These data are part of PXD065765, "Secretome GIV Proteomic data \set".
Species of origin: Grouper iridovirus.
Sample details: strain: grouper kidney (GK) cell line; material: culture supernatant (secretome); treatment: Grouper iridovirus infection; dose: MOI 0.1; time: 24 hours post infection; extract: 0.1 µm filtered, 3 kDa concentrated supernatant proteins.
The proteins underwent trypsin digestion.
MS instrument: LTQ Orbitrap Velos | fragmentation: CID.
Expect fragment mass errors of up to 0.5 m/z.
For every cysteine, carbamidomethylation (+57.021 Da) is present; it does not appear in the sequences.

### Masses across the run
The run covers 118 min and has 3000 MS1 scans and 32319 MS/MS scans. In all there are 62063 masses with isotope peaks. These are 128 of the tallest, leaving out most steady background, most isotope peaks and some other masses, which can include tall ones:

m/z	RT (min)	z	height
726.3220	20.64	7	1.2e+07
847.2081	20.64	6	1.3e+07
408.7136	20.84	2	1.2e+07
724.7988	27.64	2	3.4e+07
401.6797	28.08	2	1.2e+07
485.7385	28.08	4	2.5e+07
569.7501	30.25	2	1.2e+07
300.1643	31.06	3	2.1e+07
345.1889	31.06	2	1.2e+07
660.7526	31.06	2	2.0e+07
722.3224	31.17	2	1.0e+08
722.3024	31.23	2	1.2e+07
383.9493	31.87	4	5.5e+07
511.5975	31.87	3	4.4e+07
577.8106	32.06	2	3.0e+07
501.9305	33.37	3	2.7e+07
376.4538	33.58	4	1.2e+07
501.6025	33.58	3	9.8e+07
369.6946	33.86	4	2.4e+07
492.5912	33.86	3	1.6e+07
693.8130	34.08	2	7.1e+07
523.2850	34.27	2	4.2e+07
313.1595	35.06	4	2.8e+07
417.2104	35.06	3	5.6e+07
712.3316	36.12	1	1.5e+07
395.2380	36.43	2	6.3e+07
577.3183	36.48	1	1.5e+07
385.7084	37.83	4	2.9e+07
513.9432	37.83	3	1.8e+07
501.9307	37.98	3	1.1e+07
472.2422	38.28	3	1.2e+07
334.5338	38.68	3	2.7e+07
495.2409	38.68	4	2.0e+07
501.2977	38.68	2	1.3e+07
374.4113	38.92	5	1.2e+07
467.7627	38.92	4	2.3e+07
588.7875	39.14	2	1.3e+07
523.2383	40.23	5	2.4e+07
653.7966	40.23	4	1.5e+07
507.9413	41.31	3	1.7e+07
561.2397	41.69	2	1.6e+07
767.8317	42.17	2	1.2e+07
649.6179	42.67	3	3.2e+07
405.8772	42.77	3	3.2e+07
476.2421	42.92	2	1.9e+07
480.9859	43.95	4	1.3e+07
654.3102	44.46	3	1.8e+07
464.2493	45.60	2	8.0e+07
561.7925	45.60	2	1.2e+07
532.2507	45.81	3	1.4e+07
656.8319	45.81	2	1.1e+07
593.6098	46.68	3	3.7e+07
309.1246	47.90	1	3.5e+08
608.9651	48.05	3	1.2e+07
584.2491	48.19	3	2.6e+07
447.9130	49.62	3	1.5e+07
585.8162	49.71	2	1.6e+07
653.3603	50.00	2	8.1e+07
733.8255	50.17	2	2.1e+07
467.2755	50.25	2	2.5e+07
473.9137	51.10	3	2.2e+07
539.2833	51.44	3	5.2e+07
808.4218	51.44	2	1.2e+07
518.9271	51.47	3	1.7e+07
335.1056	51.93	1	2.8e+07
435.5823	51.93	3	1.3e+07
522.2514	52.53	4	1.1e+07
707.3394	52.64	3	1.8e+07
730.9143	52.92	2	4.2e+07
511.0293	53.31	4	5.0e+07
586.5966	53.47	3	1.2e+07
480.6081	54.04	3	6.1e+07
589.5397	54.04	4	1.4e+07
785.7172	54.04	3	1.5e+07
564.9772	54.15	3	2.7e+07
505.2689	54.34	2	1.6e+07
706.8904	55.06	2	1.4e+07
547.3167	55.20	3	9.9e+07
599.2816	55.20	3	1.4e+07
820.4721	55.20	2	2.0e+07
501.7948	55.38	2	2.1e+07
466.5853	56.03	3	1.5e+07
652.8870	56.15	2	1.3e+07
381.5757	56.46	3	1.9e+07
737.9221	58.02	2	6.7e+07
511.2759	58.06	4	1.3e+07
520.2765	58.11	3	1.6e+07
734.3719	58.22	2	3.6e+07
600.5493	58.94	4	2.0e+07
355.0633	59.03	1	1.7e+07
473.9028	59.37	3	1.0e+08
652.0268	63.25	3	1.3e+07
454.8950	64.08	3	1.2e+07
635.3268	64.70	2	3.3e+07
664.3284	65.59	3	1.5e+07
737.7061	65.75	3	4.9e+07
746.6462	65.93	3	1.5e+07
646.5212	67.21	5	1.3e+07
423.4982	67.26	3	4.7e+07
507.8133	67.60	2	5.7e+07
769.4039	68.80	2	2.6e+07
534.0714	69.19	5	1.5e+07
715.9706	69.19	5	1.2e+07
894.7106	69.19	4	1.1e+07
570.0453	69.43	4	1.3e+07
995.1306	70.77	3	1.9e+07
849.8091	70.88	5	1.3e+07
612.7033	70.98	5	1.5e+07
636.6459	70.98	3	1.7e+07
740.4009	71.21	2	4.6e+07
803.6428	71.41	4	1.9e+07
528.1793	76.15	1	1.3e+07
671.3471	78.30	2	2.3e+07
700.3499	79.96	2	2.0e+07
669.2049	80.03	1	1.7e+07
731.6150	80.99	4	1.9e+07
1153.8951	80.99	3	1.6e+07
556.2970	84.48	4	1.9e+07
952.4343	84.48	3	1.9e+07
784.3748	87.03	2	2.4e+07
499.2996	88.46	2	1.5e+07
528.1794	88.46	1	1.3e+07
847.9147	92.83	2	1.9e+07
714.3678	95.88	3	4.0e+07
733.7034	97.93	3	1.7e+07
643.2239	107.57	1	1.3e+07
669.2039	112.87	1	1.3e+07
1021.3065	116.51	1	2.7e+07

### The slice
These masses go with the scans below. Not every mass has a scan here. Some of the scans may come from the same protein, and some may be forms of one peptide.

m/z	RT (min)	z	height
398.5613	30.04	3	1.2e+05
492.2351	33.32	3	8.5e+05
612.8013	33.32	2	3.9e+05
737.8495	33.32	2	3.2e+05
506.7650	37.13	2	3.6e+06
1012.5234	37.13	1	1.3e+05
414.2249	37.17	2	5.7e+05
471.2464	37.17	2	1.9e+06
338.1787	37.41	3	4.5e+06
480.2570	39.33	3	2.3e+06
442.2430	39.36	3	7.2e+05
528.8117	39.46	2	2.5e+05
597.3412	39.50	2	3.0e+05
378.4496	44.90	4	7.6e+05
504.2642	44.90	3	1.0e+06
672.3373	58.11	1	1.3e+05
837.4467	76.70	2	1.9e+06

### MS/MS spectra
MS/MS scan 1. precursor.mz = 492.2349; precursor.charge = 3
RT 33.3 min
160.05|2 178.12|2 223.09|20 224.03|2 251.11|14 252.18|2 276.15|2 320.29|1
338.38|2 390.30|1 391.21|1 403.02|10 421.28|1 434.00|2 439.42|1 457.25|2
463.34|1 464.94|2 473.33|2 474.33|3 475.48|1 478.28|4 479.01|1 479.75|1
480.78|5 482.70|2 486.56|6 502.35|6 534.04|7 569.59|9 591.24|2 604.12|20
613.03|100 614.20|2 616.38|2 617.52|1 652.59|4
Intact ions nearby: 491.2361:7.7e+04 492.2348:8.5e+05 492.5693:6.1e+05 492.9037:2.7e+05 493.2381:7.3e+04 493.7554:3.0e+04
Best match: SYSAAEHLNPETR (prob. 99%)
From: Fibroblast growth factor 22 (GIV78, Q5GAD8)
Annotated peaks:
223.09 → a2
251.11 → b2
276.15 → y2
403.02 → y11-H2O+++
434.00 → y7++
478.28 → b9-H2O++
486.56 → parent-H2O+++
502.35 → y4
534.04 → y9++
569.59 → y10++
604.12 → y11-H2O++
613.03 → y11++
616.38 → y5
617.52 → y5 iso1

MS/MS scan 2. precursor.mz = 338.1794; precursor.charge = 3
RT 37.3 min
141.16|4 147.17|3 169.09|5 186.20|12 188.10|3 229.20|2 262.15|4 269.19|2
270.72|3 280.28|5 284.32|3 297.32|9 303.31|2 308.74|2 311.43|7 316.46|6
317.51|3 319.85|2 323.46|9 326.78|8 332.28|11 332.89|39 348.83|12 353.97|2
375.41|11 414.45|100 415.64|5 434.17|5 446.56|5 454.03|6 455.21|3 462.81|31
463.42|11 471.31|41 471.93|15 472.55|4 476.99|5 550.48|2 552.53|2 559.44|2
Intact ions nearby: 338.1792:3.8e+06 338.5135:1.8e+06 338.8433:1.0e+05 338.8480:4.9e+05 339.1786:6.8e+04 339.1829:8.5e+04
Best match: ANMHLAIDK (prob. 99%)
From: Fibroblast growth factor 22 (GIV78, Q5GAD8)
Annotated peaks:
147.17 → y1
186.20 → b2
262.15 → y2
280.28 → y5++
284.32 → b5++
332.28 → parent-H2O+++
348.83 → y6++
375.41 → y3
414.45 → y7++
471.31 → y8++
559.44 → y5

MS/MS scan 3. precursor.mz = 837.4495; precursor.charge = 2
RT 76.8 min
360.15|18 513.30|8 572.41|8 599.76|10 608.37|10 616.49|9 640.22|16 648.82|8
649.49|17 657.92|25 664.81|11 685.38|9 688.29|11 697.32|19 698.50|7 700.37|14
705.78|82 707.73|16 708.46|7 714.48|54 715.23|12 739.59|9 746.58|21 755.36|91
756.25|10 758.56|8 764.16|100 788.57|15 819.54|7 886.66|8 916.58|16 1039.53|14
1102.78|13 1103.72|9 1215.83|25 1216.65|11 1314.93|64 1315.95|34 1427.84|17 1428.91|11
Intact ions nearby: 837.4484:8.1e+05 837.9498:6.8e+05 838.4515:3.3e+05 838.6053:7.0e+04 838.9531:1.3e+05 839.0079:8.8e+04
Best match: TAKTNNSAQWLVLVE (prob. 99%)
From: Fibroblast growth factor 22 (GIV78, Q5GAD8)
Annotated peaks:
360.15 → y3
572.41 → y5
700.37 → b7-NH3
705.78 → b13-H2O++
714.48 → b13++
758.56 → y6
764.16 → b14++
788.57 → b8
886.66 → y7
916.58 → b9
1102.78 → b10
1103.72 → b10 iso1
1215.83 → b11
1216.65 → b11 iso1
1314.93 → b12
1315.95 → b12 iso1
1427.84 → b13
1428.91 → b13 iso1

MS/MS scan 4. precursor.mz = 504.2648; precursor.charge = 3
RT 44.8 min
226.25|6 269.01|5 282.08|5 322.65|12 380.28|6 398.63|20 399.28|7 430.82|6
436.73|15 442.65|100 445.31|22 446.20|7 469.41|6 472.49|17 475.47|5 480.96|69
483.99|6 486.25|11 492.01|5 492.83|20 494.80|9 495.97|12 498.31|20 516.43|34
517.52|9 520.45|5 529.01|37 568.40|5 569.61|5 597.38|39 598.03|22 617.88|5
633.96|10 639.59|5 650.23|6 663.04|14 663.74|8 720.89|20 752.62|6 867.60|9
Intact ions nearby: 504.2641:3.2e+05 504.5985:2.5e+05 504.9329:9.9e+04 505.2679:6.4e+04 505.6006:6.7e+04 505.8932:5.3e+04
Best match: AN[Deamidated]MHLAIDKAGNVR (prob. 95%)
From: Fibroblast growth factor 22 (GIV78, Q5GAD8)
Annotated peaks:
380.28 → y7++
436.73 → y8++ or y12-H2O+++
442.65 → y12+++
445.31 → y4
446.20 → y4 iso1
472.49 → y9++
480.96 → y13+++
498.31 → b9++ or y5-H2O
516.43 → y5
517.52 → y5 iso1
529.01 → y10++
568.40 → b5
597.38 → y11++
639.59 → b6
663.04 → y12++
752.62 → b7
867.60 → b8

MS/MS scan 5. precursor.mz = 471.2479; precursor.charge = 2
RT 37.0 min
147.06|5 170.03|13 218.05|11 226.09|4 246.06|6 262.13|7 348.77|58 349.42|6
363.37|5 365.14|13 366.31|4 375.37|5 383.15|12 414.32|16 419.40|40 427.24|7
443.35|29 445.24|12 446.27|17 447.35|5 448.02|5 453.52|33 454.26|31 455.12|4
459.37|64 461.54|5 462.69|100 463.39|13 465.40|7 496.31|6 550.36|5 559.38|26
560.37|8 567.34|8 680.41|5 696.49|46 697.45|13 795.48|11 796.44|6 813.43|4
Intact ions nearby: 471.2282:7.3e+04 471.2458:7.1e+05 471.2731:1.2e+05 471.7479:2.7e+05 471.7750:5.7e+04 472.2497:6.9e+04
Against scan 2, this peptide measures about 71.04 Da lighter. Recurring here: that scan's y1, y2, y3, y5, y6++ and y7++.
Best match: NMHLAIDK (prob. 99%)
From: Fibroblast growth factor 22 (GIV78, Q5GAD8)
Annotated peaks:
147.06 → y1
218.05 → a2
246.06 → b2
262.13 → y2
348.77 → y6++
365.14 → b3-H2O
366.31 → b3-H2O iso1
375.37 → y3
383.15 → b3
414.32 → y7++
446.27 → y4
447.35 → y4 iso1
462.69 → parent-H2O++
496.31 → b4
550.36 → b5-NH3
559.38 → y5
560.37 → y5 iso1
567.34 → b5
680.41 → b6
696.49 → y6
697.45 → y6 iso1
795.48 → b7
796.44 → b7 iso1

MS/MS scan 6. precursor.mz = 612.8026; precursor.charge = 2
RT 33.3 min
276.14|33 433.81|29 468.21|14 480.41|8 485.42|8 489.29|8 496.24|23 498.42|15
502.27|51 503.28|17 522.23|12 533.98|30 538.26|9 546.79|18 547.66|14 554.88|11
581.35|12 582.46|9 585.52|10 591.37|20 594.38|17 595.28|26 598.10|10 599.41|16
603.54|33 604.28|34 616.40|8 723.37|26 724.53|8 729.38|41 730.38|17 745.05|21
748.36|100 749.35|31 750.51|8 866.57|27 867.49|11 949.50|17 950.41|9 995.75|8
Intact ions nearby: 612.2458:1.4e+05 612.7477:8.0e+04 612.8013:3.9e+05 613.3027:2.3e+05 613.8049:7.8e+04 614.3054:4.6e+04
Relative to scan 1, this peptide measures about 250.09 Da lighter. The two peak together, so the shorter may have broken off the longer in the ion source. Recurring here: that scan's y2, y4, y5, y7++ and y9++.
Best match: SAAEHLNPETR (prob. 99%)
From: Fibroblast growth factor 22 (GIV78, Q5GAD8)
Annotated peaks:
276.14 → y2
433.81 → y7++
468.21 → a5
496.24 → b5
498.42 → y8++
502.27 → y4
503.28 → y4 iso1
533.98 → y9++
581.35 → a6
591.37 → b6-H2O
604.28 → parent-H2O++
616.40 → y5
723.37 → b7
724.53 → b7 iso1
729.38 → y6
730.38 → y6 iso1
866.57 → y7
867.49 → y7 iso1
949.50 → b9
950.41 → b9 iso1

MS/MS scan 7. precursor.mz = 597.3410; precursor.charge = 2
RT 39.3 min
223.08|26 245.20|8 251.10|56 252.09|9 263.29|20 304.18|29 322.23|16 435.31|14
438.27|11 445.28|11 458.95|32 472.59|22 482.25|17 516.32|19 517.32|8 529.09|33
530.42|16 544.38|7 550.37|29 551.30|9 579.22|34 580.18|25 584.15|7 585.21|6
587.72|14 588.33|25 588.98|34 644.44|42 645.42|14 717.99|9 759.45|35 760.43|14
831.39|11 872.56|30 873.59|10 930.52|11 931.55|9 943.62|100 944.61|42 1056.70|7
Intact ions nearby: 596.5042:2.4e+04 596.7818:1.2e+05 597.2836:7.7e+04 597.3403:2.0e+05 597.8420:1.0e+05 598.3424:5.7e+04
Compared with scan 4, this peptide measures about 317.11 Da lighter. The peaks in common include scan 4's y4, y5, y9++ and y10++. Moved by the same mass: that scan's b5 to 251.10 (b2 here), b6 to 322.23 (b3 here), b7 to 435.31 (b4 here), b8 to 550.37 (b5 here).
Best match: HLAIDKAGNVR (prob. 99%)
From: Fibroblast growth factor 22 (GIV78, Q5GAD8)
Annotated peaks:
223.08 → a2
251.10 → b2
304.18 → b3-H2O
322.23 → b3
435.31 → b4
445.28 → y4
472.59 → y9++
516.32 → y5
517.32 → y5 iso1
529.09 → y10++
550.37 → b5
551.30 → b5 iso1
588.33 → parent-H2O++
644.44 → y6
645.42 → y6 iso1
759.45 → y7
760.43 → y7 iso1
872.56 → y8
873.59 → y8 iso1
943.62 → y9
944.61 → y9 iso1
1056.70 → y10

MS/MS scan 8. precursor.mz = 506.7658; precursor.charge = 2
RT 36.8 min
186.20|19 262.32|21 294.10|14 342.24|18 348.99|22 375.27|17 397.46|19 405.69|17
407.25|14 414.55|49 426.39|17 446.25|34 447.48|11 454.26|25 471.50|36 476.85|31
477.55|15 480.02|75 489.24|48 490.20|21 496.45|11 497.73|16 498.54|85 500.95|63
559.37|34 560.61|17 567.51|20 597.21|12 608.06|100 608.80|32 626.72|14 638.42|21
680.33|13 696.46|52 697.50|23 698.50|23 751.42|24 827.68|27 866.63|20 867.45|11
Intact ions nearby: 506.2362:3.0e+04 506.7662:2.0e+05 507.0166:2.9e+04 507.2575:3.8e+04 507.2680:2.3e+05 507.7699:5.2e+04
The same neutral mass as scan 2, in a different charge state and at about the same time. Shared peaks include that scan's b2, y2, y3, y5, y6++, y7++ and y8++.
Best match: ANMHLAIDK (prob. 99%)
From: Fibroblast growth factor 22 (GIV78, Q5GAD8)
Annotated peaks:
186.20 → b2
262.32 → y2
348.99 → y6++
375.27 → y3
414.55 → y7++
446.25 → y4
454.26 → b4
471.50 → y8++
497.73 → parent-H2O++
559.37 → y5
567.51 → b5
638.42 → b6
696.46 → y6
697.50 → y6 iso1
751.42 → b7
827.68 → y7
866.63 → b8
867.45 → b8 iso1

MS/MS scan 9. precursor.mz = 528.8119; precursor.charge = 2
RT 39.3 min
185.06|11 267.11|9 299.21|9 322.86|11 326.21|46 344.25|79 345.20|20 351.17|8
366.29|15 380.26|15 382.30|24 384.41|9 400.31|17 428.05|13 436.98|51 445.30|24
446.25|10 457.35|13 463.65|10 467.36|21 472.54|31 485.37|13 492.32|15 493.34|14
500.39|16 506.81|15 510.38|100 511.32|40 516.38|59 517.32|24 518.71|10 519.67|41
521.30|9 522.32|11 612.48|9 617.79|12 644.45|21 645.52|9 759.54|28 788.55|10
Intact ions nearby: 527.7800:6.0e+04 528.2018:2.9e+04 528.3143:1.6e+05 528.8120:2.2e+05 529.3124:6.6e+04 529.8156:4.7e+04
Compared with scan 7, the neutral mass is about 137.06 Da lighter. The two peak together, so the shorter may have broken off the longer in the ion source. Recurring here: scan 7's y4, y5, y6, y7 and y9++. Moved by the same mass: that scan's b3 to 185.06 (b2 here).
Best match: LAIDKAGNVR (prob. 99%)
From: Fibroblast growth factor 22 (GIV78, Q5GAD8)
Annotated peaks:
185.06 → b2
322.86 → y6++
380.26 → y7++
436.98 → y8++
445.30 → y4
472.54 → y9++
516.38 → y5
517.32 → y5 iso1
519.67 → parent-H2O++
612.48 → b6
644.45 → y6
645.52 → y6 iso1
759.54 → y7

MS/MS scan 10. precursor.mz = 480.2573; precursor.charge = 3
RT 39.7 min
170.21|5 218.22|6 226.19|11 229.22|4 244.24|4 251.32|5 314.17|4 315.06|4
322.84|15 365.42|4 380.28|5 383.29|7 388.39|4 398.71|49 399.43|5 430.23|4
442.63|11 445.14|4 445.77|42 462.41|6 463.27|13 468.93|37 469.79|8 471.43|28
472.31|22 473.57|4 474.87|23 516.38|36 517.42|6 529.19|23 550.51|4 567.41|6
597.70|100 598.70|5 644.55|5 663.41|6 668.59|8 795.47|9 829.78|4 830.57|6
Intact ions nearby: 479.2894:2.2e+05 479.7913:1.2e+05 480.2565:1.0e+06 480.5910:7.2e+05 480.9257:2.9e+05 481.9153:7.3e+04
Against scan 7, this peptide measures about 245.08 Da heavier. Recurring here: that scan's y5, y6 and y10++. Moved by the same mass: that scan's b3 to 567.41 (b5 here), b5 to 795.47 (b7 here).
Best match: NMHLAIDKAGNVR (prob. 99%)
From: Fibroblast growth factor 22 (GIV78, Q5GAD8)
Annotated peaks:
218.22 → a2
229.22 → b2-NH3
322.84 → y6++
380.28 → y7++
383.29 → b3
388.39 → y3
442.63 → y12+++
462.41 → b8++
463.27 → y9-H2O++
516.38 → y5
517.42 → y5 iso1
529.19 → y10++
567.41 → b5
597.70 → y11++
644.55 → y6
795.47 → b7

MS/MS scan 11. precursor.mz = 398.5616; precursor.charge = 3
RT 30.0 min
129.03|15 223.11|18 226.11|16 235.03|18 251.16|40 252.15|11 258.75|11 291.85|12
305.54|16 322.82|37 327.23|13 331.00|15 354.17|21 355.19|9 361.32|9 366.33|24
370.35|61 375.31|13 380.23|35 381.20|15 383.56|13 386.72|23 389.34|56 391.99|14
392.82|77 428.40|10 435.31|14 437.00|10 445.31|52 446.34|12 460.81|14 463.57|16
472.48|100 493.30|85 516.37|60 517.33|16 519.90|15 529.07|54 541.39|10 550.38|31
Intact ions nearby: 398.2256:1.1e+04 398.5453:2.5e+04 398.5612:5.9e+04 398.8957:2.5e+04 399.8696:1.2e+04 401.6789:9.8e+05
Same neutral mass as scan 7, in a different charge state, but 9 min earlier. The peaks in common include scan 7's b2, b4, b5, y4, y5, y9++ and y10++.
Best match: HLAIDKAGNVR (prob. 99%)
From: Fibroblast growth factor 22 (GIV78, Q5GAD8)
Annotated peaks:
223.11 → a2 or y4++
251.16 → b2
258.75 → y5++
322.82 → y6++
370.35 → y3-H2O
375.31 → b7++
380.23 → y7++
392.82 → parent-H2O+++
435.31 → b4
437.00 → y8++
445.31 → y4
446.34 → y4 iso1
460.81 → b9++
472.48 → y9++
516.37 → y5
517.33 → y5 iso1
529.07 → y10++
550.38 → b5

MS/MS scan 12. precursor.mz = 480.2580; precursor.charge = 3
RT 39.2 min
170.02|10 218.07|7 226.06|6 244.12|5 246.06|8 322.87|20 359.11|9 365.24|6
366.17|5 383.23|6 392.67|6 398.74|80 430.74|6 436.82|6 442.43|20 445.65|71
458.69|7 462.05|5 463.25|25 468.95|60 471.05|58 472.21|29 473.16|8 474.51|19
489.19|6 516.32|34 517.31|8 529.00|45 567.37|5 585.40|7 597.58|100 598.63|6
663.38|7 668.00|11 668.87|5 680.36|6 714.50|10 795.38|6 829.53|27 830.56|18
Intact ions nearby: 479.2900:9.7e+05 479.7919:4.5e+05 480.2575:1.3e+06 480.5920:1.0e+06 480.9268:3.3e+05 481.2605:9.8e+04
The same precursor as scan 10 and at about the same time. The peaks in common include that scan's b3, b5, b7, y5, y6++, y10++, y11++ and y12+++.
Best match: NMHLAIDKAGNVR (prob. 99%)
From: Fibroblast growth factor 22 (GIV78, Q5GAD8)
Annotated peaks:
218.07 → a2
246.06 → b2
322.87 → y6++
365.24 → b3-H2O
383.23 → b3
436.82 → y8++
442.43 → y12+++
463.25 → y9-H2O++
474.51 → parent-H2O+++
516.32 → y5
517.31 → y5 iso1
529.00 → y10++
567.37 → b5
597.58 → y11++
680.36 → b6
795.38 → b7

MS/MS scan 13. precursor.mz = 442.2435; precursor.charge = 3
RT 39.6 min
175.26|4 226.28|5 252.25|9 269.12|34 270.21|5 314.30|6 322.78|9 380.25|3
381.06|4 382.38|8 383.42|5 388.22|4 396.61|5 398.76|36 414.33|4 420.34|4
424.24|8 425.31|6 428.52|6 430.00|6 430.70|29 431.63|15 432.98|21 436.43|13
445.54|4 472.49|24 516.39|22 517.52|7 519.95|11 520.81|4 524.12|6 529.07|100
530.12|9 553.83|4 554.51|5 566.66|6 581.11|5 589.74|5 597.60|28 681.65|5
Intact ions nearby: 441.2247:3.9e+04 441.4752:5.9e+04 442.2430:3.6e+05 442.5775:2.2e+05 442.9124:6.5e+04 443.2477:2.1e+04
Compared with scan 10, the neutral mass is about 114.04 Da lighter. The peaks in common include scan 10's y3, y5, y6++, y10++ and y11++. Shifted by that mass: scan 10's b3 to 269.12 (b2 here), b7 to 681.65 (b6 here).
Best match: MHLAIDKAGNVR (prob. 99%)
From: Fibroblast growth factor 22 (GIV78, Q5GAD8)
Annotated peaks:
175.26 → y1
269.12 → b2
322.78 → y6++
382.38 → b3
388.22 → y3
398.76 → y11+++
445.54 → y4
472.49 → y9++
516.39 → y5
517.52 → y5 iso1
519.95 → y10-H2O++
529.07 → y10++
597.60 → y11++
681.65 → b6

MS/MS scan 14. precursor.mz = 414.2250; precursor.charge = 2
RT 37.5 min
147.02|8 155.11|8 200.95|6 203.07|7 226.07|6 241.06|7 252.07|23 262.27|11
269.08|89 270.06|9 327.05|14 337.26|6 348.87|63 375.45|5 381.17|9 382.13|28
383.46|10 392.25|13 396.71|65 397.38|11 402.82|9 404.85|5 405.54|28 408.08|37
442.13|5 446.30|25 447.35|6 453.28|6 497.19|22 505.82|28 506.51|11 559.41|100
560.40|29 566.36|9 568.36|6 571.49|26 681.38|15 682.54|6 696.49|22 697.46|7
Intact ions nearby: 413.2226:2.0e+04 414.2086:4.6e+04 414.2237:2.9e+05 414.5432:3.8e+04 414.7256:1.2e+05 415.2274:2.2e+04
Relative to scan 5, the neutral mass is about 114.05 Da lighter. The two peak together, so the shorter may have broken off the longer in the ion source. Recurring here: that scan's y1, y2, y3, y4, y5, y6 and y6++. Shifted by that mass: scan 5's b3 to 269.08 (b2 here), b4 to 382.13 (b3 here), b5 to 453.28 (b4 here), b6 to 566.36 (b5 here), b7 to 681.38 (b6 here).
Best match: MHLAIDK (prob. 99%)
From: Fibroblast growth factor 22 (GIV78, Q5GAD8)
Annotated peaks:
147.02 → y1
241.06 → a2
262.27 → y2
269.08 → b2
348.87 → y6++
375.45 → y3
382.13 → b3
405.54 → parent-H2O++
446.30 → y4
447.35 → y4 iso1
453.28 → b4
559.41 → y5
560.40 → y5 iso1
566.36 → b5
681.38 → b6
682.54 → b6 iso1
696.49 → y6
697.46 → y6 iso1

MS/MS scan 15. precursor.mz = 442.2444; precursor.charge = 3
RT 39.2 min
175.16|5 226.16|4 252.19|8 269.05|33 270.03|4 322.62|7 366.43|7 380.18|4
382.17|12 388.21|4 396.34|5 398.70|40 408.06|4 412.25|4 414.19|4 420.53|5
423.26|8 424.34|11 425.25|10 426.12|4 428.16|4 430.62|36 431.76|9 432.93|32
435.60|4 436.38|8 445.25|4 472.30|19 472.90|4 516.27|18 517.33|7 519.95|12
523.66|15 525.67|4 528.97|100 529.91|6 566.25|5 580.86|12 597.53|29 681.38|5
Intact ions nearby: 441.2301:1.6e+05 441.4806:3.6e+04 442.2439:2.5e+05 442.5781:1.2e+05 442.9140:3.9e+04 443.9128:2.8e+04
The same precursor as scan 13 and at about the same time. The peaks in common include that scan's y3, y4, y5, y6++, y9++, y10++, y11++ and y11+++.
Best match: MHLAIDKAGNVR (prob. 99%)
From: Fibroblast growth factor 22 (GIV78, Q5GAD8)
Annotated peaks:
175.16 → y1
269.05 → b2
322.62 → y6++
380.18 → y7++
382.17 → b3
388.21 → y3
398.70 → y11+++
436.38 → parent-H2O+++
445.25 → y4
472.30 → y9++
516.27 → y5
519.95 → y10-H2O++
528.97 → y10++
566.25 → b5
597.53 → y11++
681.38 → b6

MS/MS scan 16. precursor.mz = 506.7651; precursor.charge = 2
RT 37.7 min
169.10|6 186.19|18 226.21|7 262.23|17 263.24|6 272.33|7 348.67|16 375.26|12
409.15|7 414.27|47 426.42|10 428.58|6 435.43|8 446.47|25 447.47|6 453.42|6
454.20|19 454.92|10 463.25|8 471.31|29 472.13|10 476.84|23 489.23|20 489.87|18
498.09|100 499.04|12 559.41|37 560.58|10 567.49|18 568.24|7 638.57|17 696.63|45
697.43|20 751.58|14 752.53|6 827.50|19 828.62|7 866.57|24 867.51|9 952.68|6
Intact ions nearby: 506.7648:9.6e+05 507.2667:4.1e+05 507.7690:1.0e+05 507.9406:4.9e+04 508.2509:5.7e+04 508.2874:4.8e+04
Same neutral mass as scan 2, at another charge and at about the same time. The peaks in common include that scan's b2, y2, y3, y5, y7++ and y8++.
Best match: ANMHLAIDK (prob. 99%)
From: Fibroblast growth factor 22 (GIV78, Q5GAD8)
Annotated peaks:
169.10 → b2-NH3
186.19 → b2
262.23 → y2
375.26 → y3
414.27 → y7++
446.47 → y4
447.47 → y4 iso1
454.20 → b4
471.31 → y8++
498.09 → parent-H2O++
559.41 → y5
560.58 → y5 iso1
567.49 → b5
638.57 → b6
696.63 → y6
697.43 → y6 iso1
751.58 → b7
752.53 → b7 iso1
827.50 → y7
828.62 → y7 iso1
866.57 → b8
867.51 → b8 iso1

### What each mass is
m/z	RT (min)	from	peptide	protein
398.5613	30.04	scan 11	HLAIDKAGNVR	GIV78
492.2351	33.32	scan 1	SYSAAEHLNPETR	GIV78
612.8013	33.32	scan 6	SAAEHLNPETR	GIV78
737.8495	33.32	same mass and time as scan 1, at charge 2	SYSAAEHLNPETR	GIV78
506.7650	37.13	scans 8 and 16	ANMHLAIDK	GIV78
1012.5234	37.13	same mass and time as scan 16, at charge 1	ANMHLAIDK	GIV78
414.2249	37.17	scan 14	MHLAIDK	GIV78
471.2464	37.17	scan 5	NMHLAIDK	GIV78
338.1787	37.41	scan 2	ANMHLAIDK	GIV78
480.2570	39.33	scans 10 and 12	NMHLAIDKAGNVR	GIV78
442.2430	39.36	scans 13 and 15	MHLAIDKAGNVR	GIV78
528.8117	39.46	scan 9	LAIDKAGNVR	GIV78
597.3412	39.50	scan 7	HLAIDKAGNVR	GIV78
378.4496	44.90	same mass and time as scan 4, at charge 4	AN[Deamidated]MHLAIDKAGNVR	GIV78
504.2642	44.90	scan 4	AN[Deamidated]MHLAIDKAGNVR	GIV78
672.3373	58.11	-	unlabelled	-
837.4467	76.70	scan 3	TAKTNNSAQWLVLVE	GIV78

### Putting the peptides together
- Scans 1, 2, 3, 4, 5, 6, 7, 8, 9, 10, 11, 12, 13, 14, 15 and 16: 11 peptides of Fibroblast growth factor 22 (GIV78, Q5GAD8). These scans cover residues 107-133 and 138-152 of its 152 residues.